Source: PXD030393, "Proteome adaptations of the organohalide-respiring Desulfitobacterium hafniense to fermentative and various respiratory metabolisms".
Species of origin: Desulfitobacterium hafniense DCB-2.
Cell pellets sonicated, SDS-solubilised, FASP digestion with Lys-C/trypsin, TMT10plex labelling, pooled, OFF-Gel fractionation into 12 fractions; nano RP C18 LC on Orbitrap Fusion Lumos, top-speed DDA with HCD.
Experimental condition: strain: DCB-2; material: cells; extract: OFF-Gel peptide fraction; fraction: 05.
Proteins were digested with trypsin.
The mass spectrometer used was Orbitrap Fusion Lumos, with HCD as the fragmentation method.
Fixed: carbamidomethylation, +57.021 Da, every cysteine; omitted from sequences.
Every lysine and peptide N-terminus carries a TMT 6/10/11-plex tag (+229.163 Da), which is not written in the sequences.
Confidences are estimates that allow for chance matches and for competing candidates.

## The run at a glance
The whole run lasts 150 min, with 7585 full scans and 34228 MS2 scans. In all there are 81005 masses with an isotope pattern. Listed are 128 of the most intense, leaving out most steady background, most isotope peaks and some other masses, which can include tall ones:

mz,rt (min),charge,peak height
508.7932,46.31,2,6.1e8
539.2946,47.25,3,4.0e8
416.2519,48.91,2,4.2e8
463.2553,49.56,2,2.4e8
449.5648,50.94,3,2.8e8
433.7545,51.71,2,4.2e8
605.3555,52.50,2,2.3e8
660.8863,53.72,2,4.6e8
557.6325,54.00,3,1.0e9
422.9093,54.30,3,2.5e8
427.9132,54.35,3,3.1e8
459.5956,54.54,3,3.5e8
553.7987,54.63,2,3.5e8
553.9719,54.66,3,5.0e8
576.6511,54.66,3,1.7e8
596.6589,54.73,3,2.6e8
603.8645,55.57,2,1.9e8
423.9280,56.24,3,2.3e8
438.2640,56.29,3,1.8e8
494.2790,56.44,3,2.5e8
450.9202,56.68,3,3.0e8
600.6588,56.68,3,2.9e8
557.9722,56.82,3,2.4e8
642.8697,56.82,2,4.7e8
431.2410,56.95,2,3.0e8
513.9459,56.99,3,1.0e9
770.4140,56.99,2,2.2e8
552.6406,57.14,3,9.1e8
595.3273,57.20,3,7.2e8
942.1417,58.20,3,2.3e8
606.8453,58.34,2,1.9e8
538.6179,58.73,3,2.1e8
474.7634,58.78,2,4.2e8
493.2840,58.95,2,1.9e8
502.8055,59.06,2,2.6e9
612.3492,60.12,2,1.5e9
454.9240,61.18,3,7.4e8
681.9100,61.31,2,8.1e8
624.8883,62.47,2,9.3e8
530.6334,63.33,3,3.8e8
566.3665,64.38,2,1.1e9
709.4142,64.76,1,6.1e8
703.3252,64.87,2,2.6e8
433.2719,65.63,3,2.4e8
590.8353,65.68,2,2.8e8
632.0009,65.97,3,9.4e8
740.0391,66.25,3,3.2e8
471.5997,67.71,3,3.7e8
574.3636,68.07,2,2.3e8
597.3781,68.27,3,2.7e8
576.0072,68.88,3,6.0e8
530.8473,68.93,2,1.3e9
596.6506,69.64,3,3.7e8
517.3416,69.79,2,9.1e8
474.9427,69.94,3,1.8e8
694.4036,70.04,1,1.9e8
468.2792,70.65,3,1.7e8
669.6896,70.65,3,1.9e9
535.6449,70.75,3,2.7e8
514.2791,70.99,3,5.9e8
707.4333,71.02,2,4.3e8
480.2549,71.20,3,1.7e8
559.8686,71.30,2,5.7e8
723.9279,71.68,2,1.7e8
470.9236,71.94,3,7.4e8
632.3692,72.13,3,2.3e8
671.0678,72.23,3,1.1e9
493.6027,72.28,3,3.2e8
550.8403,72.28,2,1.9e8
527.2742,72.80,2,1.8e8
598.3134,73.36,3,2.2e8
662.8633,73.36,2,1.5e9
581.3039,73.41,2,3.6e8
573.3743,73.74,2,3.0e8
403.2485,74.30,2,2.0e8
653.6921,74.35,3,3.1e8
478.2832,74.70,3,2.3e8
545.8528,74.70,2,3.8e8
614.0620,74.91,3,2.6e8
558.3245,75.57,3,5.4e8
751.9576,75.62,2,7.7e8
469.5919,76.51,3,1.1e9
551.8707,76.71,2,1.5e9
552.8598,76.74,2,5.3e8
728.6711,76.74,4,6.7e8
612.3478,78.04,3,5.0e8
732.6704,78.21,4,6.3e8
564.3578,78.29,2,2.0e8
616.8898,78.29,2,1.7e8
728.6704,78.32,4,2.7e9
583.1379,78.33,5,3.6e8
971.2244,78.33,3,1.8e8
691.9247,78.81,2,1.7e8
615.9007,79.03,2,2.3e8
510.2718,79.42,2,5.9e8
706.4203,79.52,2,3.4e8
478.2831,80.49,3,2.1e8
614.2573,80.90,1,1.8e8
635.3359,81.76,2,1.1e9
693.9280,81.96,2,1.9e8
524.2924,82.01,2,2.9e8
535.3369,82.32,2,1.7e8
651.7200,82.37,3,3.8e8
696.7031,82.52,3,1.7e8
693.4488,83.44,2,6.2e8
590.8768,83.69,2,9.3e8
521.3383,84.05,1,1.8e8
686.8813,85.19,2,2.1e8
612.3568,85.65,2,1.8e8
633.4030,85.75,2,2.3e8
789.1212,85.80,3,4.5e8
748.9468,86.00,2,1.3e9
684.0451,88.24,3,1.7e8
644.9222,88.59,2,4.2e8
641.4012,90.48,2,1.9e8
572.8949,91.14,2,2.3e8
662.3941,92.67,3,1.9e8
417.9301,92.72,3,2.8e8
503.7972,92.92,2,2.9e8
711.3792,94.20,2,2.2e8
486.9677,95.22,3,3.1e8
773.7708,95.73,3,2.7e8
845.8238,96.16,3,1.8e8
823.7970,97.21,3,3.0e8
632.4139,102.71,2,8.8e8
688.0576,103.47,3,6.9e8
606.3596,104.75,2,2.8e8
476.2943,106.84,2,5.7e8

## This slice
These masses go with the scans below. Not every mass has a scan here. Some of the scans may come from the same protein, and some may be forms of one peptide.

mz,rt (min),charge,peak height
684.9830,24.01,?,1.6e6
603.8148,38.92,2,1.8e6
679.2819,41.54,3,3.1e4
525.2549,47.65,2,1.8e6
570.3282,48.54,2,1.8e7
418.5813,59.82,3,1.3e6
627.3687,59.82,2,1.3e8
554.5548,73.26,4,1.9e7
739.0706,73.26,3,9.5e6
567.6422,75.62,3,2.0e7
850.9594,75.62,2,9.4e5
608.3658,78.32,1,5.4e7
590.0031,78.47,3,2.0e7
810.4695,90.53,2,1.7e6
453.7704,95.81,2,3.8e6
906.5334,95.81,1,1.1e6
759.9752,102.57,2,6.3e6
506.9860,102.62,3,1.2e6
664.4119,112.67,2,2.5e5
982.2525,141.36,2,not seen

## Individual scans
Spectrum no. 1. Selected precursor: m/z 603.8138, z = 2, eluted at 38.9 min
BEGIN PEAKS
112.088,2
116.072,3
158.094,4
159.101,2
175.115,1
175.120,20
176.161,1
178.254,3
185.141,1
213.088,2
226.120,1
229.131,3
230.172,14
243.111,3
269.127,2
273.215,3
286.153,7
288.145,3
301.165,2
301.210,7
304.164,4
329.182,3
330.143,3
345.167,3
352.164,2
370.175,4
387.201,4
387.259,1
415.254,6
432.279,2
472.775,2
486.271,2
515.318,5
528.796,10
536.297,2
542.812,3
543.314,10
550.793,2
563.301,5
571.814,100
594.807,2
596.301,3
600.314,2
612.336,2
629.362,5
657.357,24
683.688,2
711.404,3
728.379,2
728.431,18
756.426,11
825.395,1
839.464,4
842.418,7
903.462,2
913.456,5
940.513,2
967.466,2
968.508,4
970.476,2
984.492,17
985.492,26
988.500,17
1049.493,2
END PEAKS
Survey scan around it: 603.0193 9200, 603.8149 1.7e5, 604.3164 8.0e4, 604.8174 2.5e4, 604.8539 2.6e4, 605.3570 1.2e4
Likeliest peptide: ANQNVM[Oxidation]ER
Match confidence: very strong, 99%
Protein: Large ribosomal subunit assembly factor BipA (bipA, B8FWE0)
Labelled peaks: Imm-R-NH3 at 112.088 | y1-NH3 at 158.094 | y1 at 175.120 | cleaved tag at 230.172 | a1 at 273.215 | y2-H2O at 286.153 | b1 at 301.210 | y2 at 304.164 | y3-CH4SO at 387.201 | a2 at 387.259 | b2 at 415.254 | y4-CH4SO at 486.271 | a3 at 515.318 | b3 at 543.314 | parent-CH4SO++ at 571.814 | parent-H2O++ at 594.807 | y5-CH4SO at 600.314 | a4 at 629.362 | b4 at 657.357 | y6-CH4SO at 728.379 | a5 at 728.431 | b5 at 756.426 | b6-CH4SO at 839.464 | y7-CH4SO at 842.418 | b6 at 903.462 | b7-CH4SO at 968.508

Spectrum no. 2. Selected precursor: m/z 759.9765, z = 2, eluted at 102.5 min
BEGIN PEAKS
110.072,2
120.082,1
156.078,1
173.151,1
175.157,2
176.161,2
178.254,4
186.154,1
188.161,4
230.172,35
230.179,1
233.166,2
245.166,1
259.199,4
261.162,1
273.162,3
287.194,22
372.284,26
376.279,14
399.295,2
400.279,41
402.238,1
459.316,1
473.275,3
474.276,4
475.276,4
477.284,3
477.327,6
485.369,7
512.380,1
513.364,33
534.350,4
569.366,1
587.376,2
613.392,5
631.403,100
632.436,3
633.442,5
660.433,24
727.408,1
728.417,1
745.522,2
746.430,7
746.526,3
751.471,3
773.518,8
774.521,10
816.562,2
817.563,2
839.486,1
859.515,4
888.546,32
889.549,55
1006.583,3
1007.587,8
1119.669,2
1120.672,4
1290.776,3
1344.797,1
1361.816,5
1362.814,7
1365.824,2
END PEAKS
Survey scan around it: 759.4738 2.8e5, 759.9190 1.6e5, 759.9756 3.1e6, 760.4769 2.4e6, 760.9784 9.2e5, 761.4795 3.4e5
Likeliest peptide: GIIFIDPGTK
Match confidence: very strong, 99%
Protein: Large ribosomal subunit assembly factor BipA (bipA, B8FWE0)
Labelled peaks: Imm-F at 120.082 | cleaved tag at 230.172 | IF-CO internal at 233.166 | a1 at 259.199 | IF internal at 261.162 | b1 at 287.194 | a2 at 372.284 | y1 at 376.279 | b2 at 400.279 | y2-H2O at 459.316 | y2 at 477.327 | a3 at 485.369 | b3 at 513.364 | y3 at 534.350 | y4-H2O at 613.392 | y4 at 631.403 | a4 at 632.436 | b4 at 660.433 | y5-H2O at 728.417 | a5 at 745.522 | y5 at 746.430 | b5 at 773.518 | y6 at 859.515 | b6 at 888.546 | y7 at 1006.583 | y8 at 1119.669

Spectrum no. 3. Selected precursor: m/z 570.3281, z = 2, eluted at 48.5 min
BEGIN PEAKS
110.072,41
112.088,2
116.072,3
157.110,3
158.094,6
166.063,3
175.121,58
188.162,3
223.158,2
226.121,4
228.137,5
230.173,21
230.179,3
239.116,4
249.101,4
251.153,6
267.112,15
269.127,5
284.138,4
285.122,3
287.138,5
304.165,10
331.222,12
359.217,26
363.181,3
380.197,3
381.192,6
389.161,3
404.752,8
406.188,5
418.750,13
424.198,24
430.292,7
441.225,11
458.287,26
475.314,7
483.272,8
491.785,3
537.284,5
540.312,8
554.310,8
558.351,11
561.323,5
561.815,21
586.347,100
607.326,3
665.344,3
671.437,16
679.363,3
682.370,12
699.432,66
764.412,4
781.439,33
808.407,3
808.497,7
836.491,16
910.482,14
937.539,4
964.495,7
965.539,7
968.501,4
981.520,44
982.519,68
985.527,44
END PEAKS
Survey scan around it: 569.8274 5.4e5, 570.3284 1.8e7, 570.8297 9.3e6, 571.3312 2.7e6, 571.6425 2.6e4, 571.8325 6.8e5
Likeliest peptide: EVQIHER
Match confidence: very strong, 99%
Protein: Uracil-xanthine permease (Dhaf_3856, B8FS84)
Labelled peaks: Imm-H at 110.072 | Imm-R-NH3 at 112.088 | y1-H2O at 157.110 | y1-NH3 at 158.094 | y1 at 175.121 | IH-CO internal at 223.158 | VQ internal at 228.137 | cleaved tag at 230.173 | HE-CO internal at 239.116 | HE-H2O internal at 249.101 | IH internal at 251.153 | HE internal at 267.112 | y2-NH3 at 287.138 | y2 at 304.165 | a1 at 331.222 | b1 at 359.217 | IHE internal at 380.197 | b5++ at 418.750 | y3-NH3 at 424.198 | a2 at 430.292 | y3 at 441.225 | b2 at 458.287 | b6++ at 483.272 | y4-NH3 at 537.284 | y4 at 554.310 | a3 at 558.351 | parent-H2O++ at 561.323 | parent-NH3++ at 561.815 | b3 at 586.347 | y5-NH3 at 665.344 | a4 at 671.437 | y5 at 682.370 | b4 at 699.432 | y6-NH3 at 764.412 | y6 at 781.439 | a5 at 808.497 | b5 at 836.491 | a6 at 937.539 | b6 at 965.539

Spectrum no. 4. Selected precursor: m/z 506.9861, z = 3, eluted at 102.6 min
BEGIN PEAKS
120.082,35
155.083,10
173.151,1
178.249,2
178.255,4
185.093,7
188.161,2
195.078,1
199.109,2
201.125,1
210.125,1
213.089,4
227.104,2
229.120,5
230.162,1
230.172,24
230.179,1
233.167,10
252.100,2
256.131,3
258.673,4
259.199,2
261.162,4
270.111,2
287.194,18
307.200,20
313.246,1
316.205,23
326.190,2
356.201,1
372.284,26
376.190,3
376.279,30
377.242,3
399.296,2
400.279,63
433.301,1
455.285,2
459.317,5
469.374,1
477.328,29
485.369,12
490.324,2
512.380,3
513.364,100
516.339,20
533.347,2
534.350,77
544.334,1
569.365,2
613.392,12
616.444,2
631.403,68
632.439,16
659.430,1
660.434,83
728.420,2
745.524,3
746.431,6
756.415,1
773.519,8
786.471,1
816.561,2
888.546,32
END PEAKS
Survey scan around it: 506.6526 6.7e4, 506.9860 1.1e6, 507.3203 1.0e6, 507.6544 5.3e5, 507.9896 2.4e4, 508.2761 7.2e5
The same neutral mass as scan 2, in a different charge state and at about the same time. Shared peaks include that scan's b4, b5, b6, y1, y2, y3, y4 and y5.
Likeliest peptide: GIIFIDPGTK
Match confidence: very strong, 99%
Protein: Large ribosomal subunit assembly factor BipA (bipA, B8FWE0)
Labelled peaks: Imm-F at 120.082 | PG internal at 155.083 | DP-CO internal at 185.093 | ID-CO internal at 201.125 | DP internal at 213.089 | ID internal at 229.120 | y2-H2O++ at 230.162 | cleaved tag at 230.172 | IF-CO internal at 233.167 | PGT internal at 256.131 | y3-H2O++ at 258.673 | a1 at 259.199 | IF internal at 261.162 | DPG internal at 270.111 | b1 at 287.194 | y4-H2O++ at 307.200 | y4++ at 316.205 | a2 at 372.284 | FID internal at 376.190 | y1 at 376.279 | b2 at 400.279 | y2-H2O at 459.317 | y2 at 477.328 | a3 at 485.369 | b3 at 513.364 | y3-H2O at 516.339 | y3 at 534.350 | y4-H2O at 613.392 | y4 at 631.403 | a4 at 632.439 | b4 at 660.434 | y5-H2O at 728.420 | a5 at 745.524 | y5 at 746.431 | b5 at 773.519 | b6 at 888.546

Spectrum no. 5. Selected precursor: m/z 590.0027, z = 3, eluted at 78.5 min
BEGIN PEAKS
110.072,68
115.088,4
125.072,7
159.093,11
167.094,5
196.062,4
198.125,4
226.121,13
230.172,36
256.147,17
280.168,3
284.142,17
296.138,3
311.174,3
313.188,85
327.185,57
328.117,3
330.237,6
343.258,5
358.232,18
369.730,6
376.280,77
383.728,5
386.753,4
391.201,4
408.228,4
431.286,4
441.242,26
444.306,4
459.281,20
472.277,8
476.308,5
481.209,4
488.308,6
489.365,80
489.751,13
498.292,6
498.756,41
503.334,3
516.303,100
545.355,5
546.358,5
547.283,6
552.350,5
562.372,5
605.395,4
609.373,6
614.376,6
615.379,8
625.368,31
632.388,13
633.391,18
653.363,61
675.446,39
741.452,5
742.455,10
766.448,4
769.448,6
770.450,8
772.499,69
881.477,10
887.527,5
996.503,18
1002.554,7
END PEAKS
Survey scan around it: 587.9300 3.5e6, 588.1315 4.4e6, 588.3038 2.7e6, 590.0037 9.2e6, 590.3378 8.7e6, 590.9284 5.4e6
Likeliest peptide: QTGHIDDPWIK
Match confidence: very strong, 99%
Protein: Peptide chain release factor 3 (prfC, B8G1M0)
Labelled peaks: Imm-H at 110.072 | Imm-W at 159.093 | cleaved tag at 230.172 | PW-CO internal at 256.147 | PW internal at 284.142 | TGH internal at 296.138 | b4++ at 327.185 | DDP internal at 328.117 | a1 at 330.237 | b1 at 358.232 | y1 at 376.280 | b5++ at 383.728 | y4++ at 386.753 | a2 at 431.286 | b6++ at 441.242 | b2 at 459.281 | HIDD internal at 481.209 | a3 at 488.308 | y2 at 489.365 | b7-H2O++ at 489.751 | b3-H2O at 498.292 | b7++ at 498.756 | b3 at 516.303 | b8++ at 547.283 | a4 at 625.368 | b4 at 653.363 | y3 at 675.446 | b5 at 766.448 | y4 at 772.499 | b6 at 881.477 | y5 at 887.527 | b7 at 996.503 | y6 at 1002.554

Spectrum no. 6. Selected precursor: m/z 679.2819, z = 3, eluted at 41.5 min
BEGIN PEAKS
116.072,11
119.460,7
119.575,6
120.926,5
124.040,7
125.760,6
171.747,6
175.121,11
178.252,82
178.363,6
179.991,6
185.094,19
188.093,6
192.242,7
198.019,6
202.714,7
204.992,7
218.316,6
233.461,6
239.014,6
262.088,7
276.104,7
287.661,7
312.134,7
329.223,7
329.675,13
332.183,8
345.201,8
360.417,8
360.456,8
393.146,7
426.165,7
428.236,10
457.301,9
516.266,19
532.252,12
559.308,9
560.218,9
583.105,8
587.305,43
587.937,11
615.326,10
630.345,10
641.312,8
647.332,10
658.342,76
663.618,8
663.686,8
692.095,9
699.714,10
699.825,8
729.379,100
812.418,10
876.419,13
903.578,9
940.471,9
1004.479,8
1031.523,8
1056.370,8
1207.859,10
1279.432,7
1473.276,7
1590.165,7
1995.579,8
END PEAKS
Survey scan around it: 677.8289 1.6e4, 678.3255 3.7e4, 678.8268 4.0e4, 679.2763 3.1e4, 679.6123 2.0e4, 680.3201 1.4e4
Likeliest peptide: DNGAAAM[Oxidation]AGMGGMGGMGGM[Oxidation]M
Match confidence: very weak, 25%
Other possibilities: DNGAAAM[Oxidation]AGM[Oxidation]GGMGGMGGMM, very weak, 20%; DNGAAAM[Oxidation]AGMGGMGGM[Oxidation]GGMM, very weak, 20%; DNGAAAM[Oxidation]AGMGGM[Oxidation]GGMGGMM, very weak, 20%
Protein: Chaperonin GroEL (groEL, B8FNT7)
Labelled peaks for the first candidate: GGM[Oxidation] internal at 262.088 | M[Oxidation]AG internal at 276.104 | b1 at 345.201 | b3 at 516.266 | a4 at 559.308 | b4 at 587.305 | a5 at 630.345 | b5-NH3 at 641.312 | b5 at 658.342 | b6 at 729.379 | b7-CH4SO at 812.418 | b7 at 876.419 | b9 at 1004.479

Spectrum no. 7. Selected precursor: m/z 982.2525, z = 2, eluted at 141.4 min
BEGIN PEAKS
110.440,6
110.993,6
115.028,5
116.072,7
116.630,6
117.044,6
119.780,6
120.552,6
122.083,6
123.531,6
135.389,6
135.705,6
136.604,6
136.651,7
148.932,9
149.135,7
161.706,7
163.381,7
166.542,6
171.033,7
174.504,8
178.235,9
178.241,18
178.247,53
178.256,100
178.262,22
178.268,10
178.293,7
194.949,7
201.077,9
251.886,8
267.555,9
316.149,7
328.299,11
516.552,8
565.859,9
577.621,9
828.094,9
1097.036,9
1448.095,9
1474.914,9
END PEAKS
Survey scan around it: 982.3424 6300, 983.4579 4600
Likeliest peptide: not identified

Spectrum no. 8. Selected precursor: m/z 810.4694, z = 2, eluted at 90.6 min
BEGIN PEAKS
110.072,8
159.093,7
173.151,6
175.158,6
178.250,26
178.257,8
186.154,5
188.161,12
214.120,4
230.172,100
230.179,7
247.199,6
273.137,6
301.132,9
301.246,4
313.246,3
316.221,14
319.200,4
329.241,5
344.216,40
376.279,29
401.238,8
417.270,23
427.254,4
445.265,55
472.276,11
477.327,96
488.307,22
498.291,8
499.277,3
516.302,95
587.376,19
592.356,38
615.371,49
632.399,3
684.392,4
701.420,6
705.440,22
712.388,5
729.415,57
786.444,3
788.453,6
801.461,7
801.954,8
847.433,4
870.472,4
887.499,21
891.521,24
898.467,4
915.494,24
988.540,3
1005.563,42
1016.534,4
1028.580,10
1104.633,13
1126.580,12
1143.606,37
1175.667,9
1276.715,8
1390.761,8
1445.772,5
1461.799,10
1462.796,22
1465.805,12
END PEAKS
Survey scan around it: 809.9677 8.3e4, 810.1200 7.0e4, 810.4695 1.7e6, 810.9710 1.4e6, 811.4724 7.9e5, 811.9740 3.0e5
Likeliest peptide: NTAVNWLDTK
Match confidence: very strong, 99%
Protein: Large ribosomal subunit assembly factor BipA (bipA, B8FWE0)
Labelled peaks: Imm-W at 159.093 | VN internal at 214.120 | cleaved tag at 230.172 | NW-CO internal at 273.137 | NW internal at 301.132 | a1 at 316.221 | b1 at 344.216 | y1 at 376.279 | a2 at 417.270 | b2-H2O at 427.254 | b2 at 445.265 | y2 at 477.327 | a3 at 488.307 | b3-H2O at 498.291 | b3-NH3 at 499.277 | b3 at 516.302 | a4 at 587.376 | y3 at 592.356 | b4 at 615.371 | a5 at 701.420 | y4 at 705.440 | b5-NH3 at 712.388 | b5 at 729.415 | parent-H2O++ at 801.461 | parent-NH3++ at 801.954 | a6 at 887.499 | y5 at 891.521 | b6-NH3 at 898.467 | b6 at 915.494 | y6-NH3 at 988.540 | y6 at 1005.563 | b7 at 1028.580 | y7 at 1104.633 | b8-NH3 at 1126.580 | b8 at 1143.606 | y8 at 1175.667 | y9 at 1276.715

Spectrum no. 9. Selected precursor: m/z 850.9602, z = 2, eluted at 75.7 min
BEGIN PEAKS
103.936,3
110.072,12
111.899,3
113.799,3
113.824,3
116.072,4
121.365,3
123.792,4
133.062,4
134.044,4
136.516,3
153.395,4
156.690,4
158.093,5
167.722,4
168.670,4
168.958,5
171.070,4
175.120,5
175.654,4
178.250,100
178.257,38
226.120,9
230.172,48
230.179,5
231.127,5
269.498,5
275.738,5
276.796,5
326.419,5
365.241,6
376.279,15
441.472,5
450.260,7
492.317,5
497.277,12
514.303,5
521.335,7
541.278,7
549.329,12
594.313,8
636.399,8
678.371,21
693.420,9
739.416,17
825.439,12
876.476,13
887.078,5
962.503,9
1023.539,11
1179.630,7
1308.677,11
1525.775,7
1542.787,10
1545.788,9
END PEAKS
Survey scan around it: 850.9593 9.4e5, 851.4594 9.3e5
Likeliest peptide: YGVEFHPQPIRE
Match confidence: very strong, 99%
Protein: Peptide chain release factor 3 (prfC, B8G1M0)
Labelled peaks: Imm-H at 110.072 | cleaved tag at 230.172 | a1 at 365.241 | b2 at 450.260 | y4-NH3 at 497.277 | y4 at 514.303 | a3 at 521.335 | b3 at 549.329 | b8++ at 594.313 | b4 at 678.371 | y6 at 739.416 | b5 at 825.439 | y7 at 876.476 | b6 at 962.503 | y8 at 1023.539 | y11 at 1308.677

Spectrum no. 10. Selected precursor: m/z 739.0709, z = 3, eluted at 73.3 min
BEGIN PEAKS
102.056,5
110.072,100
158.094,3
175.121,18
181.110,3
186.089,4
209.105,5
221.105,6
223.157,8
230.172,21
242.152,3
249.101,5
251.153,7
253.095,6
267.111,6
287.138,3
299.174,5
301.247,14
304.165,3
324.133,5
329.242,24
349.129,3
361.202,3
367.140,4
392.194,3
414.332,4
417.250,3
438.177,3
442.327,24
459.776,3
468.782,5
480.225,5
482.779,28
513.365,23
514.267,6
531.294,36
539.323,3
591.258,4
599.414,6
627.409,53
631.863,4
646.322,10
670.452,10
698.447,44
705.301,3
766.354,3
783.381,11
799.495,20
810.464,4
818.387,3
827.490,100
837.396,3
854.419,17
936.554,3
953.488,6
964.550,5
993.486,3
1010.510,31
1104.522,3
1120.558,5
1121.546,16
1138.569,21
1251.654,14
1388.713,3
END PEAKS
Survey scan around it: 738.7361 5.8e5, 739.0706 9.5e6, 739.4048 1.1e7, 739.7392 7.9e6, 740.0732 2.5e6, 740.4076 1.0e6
Likeliest peptide: VIANAEHLQGVAHDNLER
Match confidence: very strong, 99%
Protein: Initiation-control protein YabA (Dhaf_0063, B8FY27)
Labelled peaks: Imm-E at 102.056 | Imm-H at 110.072 | y1-NH3 at 158.094 | y1 at 175.121 | AH-CO internal at 181.110 | AN internal at 186.089 | AH internal at 209.105 | HL-CO internal at 223.157 | cleaved tag at 230.172 | LQ internal at 242.152 | EH-H2O internal at 249.101 | HL internal at 251.153 | HD internal at 253.095 | EH internal at 267.111 | y2-NH3 at 287.138 | IAN internal at 299.174 | a1 at 301.247 | y2 at 304.165 | AHD internal at 324.133 | b1 at 329.242 | HDN internal at 367.140 | y6++ at 392.194 | a2 at 414.332 | y3 at 417.250 | AHDN internal at 438.177 | b2 at 442.327 | HDNL internal at 480.225 | b7++ at 482.779 | b3 at 513.365 | y4-NH3 at 514.267 | y4 at 531.294 | b8++ at 539.323 | a4 at 599.414 | b4 at 627.409 | b10++ at 631.863 | y5 at 646.322 | a5 at 670.452 | b5 at 698.447 | y6-NH3 at 766.354 | y6 at 783.381 | a6 at 799.495 | b6-NH3 at 810.464 | b6 at 827.490 | y7-NH3 at 837.396 | y7 at 854.419 | a7 at 936.554 | y8 at 953.488 | b7 at 964.550 | y9-NH3 at 993.486 | y9 at 1010.510 | y10-H2O at 1120.558 | y10-NH3 at 1121.546 | y10 at 1138.569 | y11 at 1251.654 | y12 at 1388.713

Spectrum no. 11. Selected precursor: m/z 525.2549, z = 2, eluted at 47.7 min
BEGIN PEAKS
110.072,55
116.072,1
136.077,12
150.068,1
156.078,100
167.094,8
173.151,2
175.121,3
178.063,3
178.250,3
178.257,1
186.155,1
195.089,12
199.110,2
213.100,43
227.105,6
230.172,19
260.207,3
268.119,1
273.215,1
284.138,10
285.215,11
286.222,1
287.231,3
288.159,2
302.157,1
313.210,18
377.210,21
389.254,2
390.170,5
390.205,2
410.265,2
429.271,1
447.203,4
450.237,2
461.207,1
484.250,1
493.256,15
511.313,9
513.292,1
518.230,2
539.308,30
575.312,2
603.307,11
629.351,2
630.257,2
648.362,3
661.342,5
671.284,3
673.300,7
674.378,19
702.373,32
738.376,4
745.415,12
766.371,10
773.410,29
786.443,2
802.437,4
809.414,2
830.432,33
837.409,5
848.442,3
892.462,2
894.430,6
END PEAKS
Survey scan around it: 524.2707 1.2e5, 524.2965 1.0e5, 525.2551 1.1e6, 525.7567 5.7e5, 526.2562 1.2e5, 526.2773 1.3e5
Likeliest peptide: M[Oxidation]PEYAGH
Match confidence: very strong, 98%
Protein: 3-hydroxyacyl-[acyl-carrier-protein] dehydratase FabZ (fabZ, B8FZ01)
Labelled peaks: Imm-H at 110.072 | Imm-Y at 136.077 | y1 at 156.078 | y2-H2O at 195.089 | PE-CO internal at 199.110 | y2 at 213.100 | PE internal at 227.105 | cleaved tag at 230.172 | y3 at 284.138 | b1 at 377.210 | PEY internal at 390.170 | b2-CH4SO at 410.265 | y4 at 447.203 | PEYA internal at 461.207 | parent-CH4SO++ at 493.256 | PEYAG internal at 518.230 | b3-CH4SO at 539.308 | a3 at 575.312 | b3 at 603.307 | y6 at 673.300 | b4-CH4SO at 702.373 | a4 at 738.376 | b4 at 766.371 | b5-CH4SO at 773.410 | a5 at 809.414 | b6-CH4SO at 830.432 | b5 at 837.409 | b6 at 894.430

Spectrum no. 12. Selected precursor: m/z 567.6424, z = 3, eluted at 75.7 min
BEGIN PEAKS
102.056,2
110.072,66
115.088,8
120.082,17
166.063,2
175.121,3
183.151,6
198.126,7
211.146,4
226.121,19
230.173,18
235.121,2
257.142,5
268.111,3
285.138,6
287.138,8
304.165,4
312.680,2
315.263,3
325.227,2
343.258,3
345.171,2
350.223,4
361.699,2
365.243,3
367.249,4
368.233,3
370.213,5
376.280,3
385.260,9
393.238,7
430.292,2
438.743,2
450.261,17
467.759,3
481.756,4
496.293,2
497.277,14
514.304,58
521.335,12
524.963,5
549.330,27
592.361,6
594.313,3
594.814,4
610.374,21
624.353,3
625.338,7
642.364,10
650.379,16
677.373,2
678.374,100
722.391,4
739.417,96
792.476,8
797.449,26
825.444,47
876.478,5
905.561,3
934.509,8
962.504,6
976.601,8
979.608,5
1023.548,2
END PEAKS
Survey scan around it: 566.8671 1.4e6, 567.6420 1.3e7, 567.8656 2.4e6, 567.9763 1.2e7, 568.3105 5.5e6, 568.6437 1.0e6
Same neutral mass as scan 9, in a different charge state and at about the same time. Recurring here: scan 9's b4, b5, b6, b8++, y4, y6, y7 and y8.
Likeliest peptide: YGVEFHPQPIRE
Match confidence: very strong, 99%
Protein: Peptide chain release factor 3 (prfC, B8G1M0)
Labelled peaks: Imm-E at 102.056 | Imm-H at 110.072 | Imm-F at 120.082 | PI-CO internal at 183.151 | PQ-CO internal at 198.126 | PI internal at 211.146 | PQ internal at 226.121 | cleaved tag at 230.173 | HP internal at 235.121 | FH-CO internal at 257.142 | FH internal at 285.138 | y2-NH3 at 287.138 | y2 at 304.165 | y5-H2O++ at 312.680 | y6-NH3++ at 361.699 | a1 at 365.243 | PIR internal at 367.249 | y6++ at 370.213 | b1 at 393.238 | y7++ at 438.743 | b2 at 450.261 | b6++ at 481.756 | y4-H2O at 496.293 | y4-NH3 at 497.277 | y4 at 514.304 | a3 at 521.335 | b3 at 549.330 | PQPIR internal at 592.361 | b8++ at 594.313 | b8++ 13C at 594.814 | y5-H2O at 624.353 | y5-NH3 at 625.338 | y5 at 642.364 | a4 at 650.379 | b4 at 678.374 | y6-NH3 at 722.391 | y6 at 739.417 | a5 at 797.449 | b5 at 825.444 | y7 at 876.478 | a6 at 934.509 | b6 at 962.504 | y8 at 1023.548

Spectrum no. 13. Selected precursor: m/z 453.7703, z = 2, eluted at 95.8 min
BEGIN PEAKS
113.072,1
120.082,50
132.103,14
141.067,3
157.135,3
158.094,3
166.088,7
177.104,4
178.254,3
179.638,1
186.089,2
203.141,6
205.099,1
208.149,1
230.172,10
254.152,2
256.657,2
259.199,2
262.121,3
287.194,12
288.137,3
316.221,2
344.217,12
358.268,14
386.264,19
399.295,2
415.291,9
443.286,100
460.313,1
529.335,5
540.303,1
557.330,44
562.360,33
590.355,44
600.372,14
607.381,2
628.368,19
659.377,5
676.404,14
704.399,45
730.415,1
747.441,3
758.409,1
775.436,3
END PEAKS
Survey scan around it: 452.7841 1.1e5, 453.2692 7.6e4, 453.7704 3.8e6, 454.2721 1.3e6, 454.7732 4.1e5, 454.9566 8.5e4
Likeliest peptide: GVGFNAL
Match confidence: very strong, 98%
Protein: Chaperonin GroEL (groEL, B8FNT7)
Labelled peaks: Imm-F at 120.082 | y1 at 132.103 | NA-CO internal at 158.094 | GF-CO internal at 177.104 | NA internal at 186.089 | y2 at 203.141 | GF internal at 205.099 | cleaved tag at 230.172 | a1 at 259.199 | FN internal at 262.121 | b1 at 287.194 | a2 at 358.268 | b2 at 386.264 | a3 at 415.291 | b3 at 443.286 | a4 at 562.360 | b4 at 590.355 | a5 at 676.404 | b5 at 704.399 | a6 at 747.441 | b6-NH3 at 758.409 | b6 at 775.436

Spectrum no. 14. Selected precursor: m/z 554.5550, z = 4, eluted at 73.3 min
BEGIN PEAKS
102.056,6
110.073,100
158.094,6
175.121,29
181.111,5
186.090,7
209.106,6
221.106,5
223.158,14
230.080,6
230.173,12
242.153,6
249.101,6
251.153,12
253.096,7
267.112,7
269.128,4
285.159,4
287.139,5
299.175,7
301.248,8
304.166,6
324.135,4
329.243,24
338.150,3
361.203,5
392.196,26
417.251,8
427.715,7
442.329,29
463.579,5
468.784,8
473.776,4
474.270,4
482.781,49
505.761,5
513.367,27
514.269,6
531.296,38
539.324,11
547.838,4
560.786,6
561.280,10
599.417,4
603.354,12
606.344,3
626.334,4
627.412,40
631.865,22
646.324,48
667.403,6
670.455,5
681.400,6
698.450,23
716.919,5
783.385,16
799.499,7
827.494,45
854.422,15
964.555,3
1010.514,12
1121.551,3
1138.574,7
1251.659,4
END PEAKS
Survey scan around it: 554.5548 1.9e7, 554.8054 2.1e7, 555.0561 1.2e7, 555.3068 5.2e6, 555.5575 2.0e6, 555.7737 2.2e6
Same neutral mass as scan 10, in a different charge state and at about the same time. The peaks in common include that scan's y4, y5, y6, y6++, y7, y9, y10 and y11.
Likeliest peptide: VIANAEHLQGVAHDNLER
Match confidence: very strong, 99%
Protein: Initiation-control protein YabA (Dhaf_0063, B8FY27)
Labelled peaks: Imm-E at 102.056 | Imm-H at 110.073 | y1-NH3 at 158.094 | y1 at 175.121 | AH-CO internal at 181.111 | AN internal at 186.090 | AH internal at 209.106 | HL-CO internal at 223.158 | DN internal at 230.080 | cleaved tag at 230.173 | LQ internal at 242.153 | EH-H2O internal at 249.101 | HL internal at 251.153 | HD internal at 253.096 | EH internal at 267.112 | QGV internal at 285.159 | y2-NH3 at 287.139 | IAN internal at 299.175 | a1 at 301.248 | y2 at 304.166 | AHD internal at 324.135 | b1 at 329.243 | AEH internal at 338.150 | y6++ at 392.196 | y3 at 417.251 | y7++ at 427.715 | b2 at 442.329 | y12+++ at 463.579 | b7-H2O++ at 473.776 | b7-NH3++ at 474.270 | b7++ at 482.781 | y9++ at 505.761 | b3 at 513.367 | y4-NH3 at 514.269 | y4 at 531.296 | b8++ at 539.324 | y10-H2O++ at 560.786 | y10-NH3++ at 561.280 | a4 at 599.417 | b9++ at 603.354 | y11++ at 626.334 | b4 at 627.412 | b10++ at 631.865 | y5 at 646.324 | a5 at 670.455 | b11++ at 681.400 | b5 at 698.450 | b12++ at 716.919 | y6 at 783.385 | a6 at 799.499 | b6 at 827.494 | y7 at 854.422 | b7 at 964.555 | y9 at 1010.514 | y10-NH3 at 1121.551 | y10 at 1138.574 | y11 at 1251.659

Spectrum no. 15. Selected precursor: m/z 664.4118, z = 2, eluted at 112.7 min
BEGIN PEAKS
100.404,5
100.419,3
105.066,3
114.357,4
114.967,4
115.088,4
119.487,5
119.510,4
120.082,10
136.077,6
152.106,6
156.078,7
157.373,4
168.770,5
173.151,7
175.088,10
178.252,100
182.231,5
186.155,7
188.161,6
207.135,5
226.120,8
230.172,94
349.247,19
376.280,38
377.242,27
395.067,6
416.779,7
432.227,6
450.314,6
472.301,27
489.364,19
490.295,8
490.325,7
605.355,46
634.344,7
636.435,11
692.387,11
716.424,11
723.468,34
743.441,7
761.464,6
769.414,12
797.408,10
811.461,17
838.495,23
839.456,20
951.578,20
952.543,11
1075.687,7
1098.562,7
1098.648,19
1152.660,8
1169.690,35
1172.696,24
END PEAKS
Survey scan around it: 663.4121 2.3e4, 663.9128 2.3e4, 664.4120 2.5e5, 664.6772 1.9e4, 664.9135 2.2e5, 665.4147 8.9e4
Likeliest peptide: FLDSFLK
Match confidence: very strong, 99%
Protein: Peptide chain release factor 3 (prfC, B8G1M0)
Labelled peaks: Imm-F at 120.082 | cleaved tag at 230.172 | a1 at 349.247 | y1 at 376.280 | b1 at 377.242 | y2 at 489.364 | b2 at 490.325 | b3 at 605.355 | y3 at 636.435 | b4 at 692.387 | y4 at 723.468 | a5 at 811.461 | y5 at 838.495 | b5 at 839.456 | y6 at 951.578 | b6 at 952.543

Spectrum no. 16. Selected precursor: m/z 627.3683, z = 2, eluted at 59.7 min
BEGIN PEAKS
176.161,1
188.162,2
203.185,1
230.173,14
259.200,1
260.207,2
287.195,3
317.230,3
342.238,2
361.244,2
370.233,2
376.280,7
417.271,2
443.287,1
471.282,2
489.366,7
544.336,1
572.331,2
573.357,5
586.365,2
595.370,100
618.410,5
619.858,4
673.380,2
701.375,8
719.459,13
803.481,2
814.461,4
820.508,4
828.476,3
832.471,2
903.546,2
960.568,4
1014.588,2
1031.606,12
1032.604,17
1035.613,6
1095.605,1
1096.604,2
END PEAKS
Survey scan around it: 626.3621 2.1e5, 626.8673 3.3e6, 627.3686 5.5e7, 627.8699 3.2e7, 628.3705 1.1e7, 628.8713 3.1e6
Likeliest peptide: GM[Oxidation]TTELK
Match confidence: very strong, 99%
Protein: Chaperonin GroEL (groEL, B8FNT7)
Labelled peaks: cleaved tag at 230.173 | a1 at 259.200 | b1 at 287.195 | b2-CH4SO at 370.233 | y1 at 376.280 | b3-CH4SO at 471.282 | y2 at 489.366 | b4-CH4SO at 572.331 | parent-CH4SO++ at 595.370 | y3 at 618.410 | b5-CH4SO at 701.375 | y4 at 719.459 | y5-NH3 at 803.481 | b6-CH4SO at 814.461 | y5 at 820.508 | y6-CH4SO at 903.546

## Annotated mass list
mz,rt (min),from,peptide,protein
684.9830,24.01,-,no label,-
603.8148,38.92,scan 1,ANQNVM[Oxidation]ER,bipA
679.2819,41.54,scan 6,DNGAAAM[Oxidation]AGMGGMGGMGGM[Oxidation]M (site uncertain),groEL
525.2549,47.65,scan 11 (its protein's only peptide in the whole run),M[Oxidation]PEYAGH,fabZ (rests on one peptide)
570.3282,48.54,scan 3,EVQIHER,Uracil-xanthine permease (B8FS84)
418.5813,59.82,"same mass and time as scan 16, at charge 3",GM[Oxidation]TTELK,groEL
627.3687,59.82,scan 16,GM[Oxidation]TTELK,groEL
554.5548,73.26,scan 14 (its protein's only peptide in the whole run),VIANAEHLQGVAHDNLER,Initiation-control protein YabA (B8FY27) (rests on one peptide)
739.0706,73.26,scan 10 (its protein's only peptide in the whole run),VIANAEHLQGVAHDNLER,Initiation-control protein YabA (B8FY27) (rests on one peptide)
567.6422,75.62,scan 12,YGVEFHPQPIRE,prfC
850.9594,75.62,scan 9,YGVEFHPQPIRE,prfC
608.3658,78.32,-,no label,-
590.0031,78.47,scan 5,QTGHIDDPWIK,prfC
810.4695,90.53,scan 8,NTAVNWLDTK,bipA
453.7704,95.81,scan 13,GVGFNAL,groEL
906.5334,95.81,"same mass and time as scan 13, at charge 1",GVGFNAL,groEL
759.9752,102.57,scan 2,GIIFIDPGTK,bipA
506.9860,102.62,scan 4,GIIFIDPGTK,bipA
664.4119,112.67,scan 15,FLDSFLK,prfC
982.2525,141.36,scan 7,no label,-

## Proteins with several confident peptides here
- Scans 1, 2, 4 and 8: 3 peptides of Large ribosomal subunit assembly factor BipA (bipA, B8FWE0). These scans cover residues 35-42, 61-70 and 508-517 of its 610 residues.
- Scans 5, 9, 12 and 15: 3 peptides of Peptide chain release factor 3 (prfC, B8G1M0). These scans cover residues 205-215, 267-273 and 518-529 of its 529 residues.
- Scans 6, 13 and 16: 3 peptides of Chaperonin GroEL (groEL, B8FNT7). These scans cover residues 180-186, 472-478 and 525-544 of its 544 residues.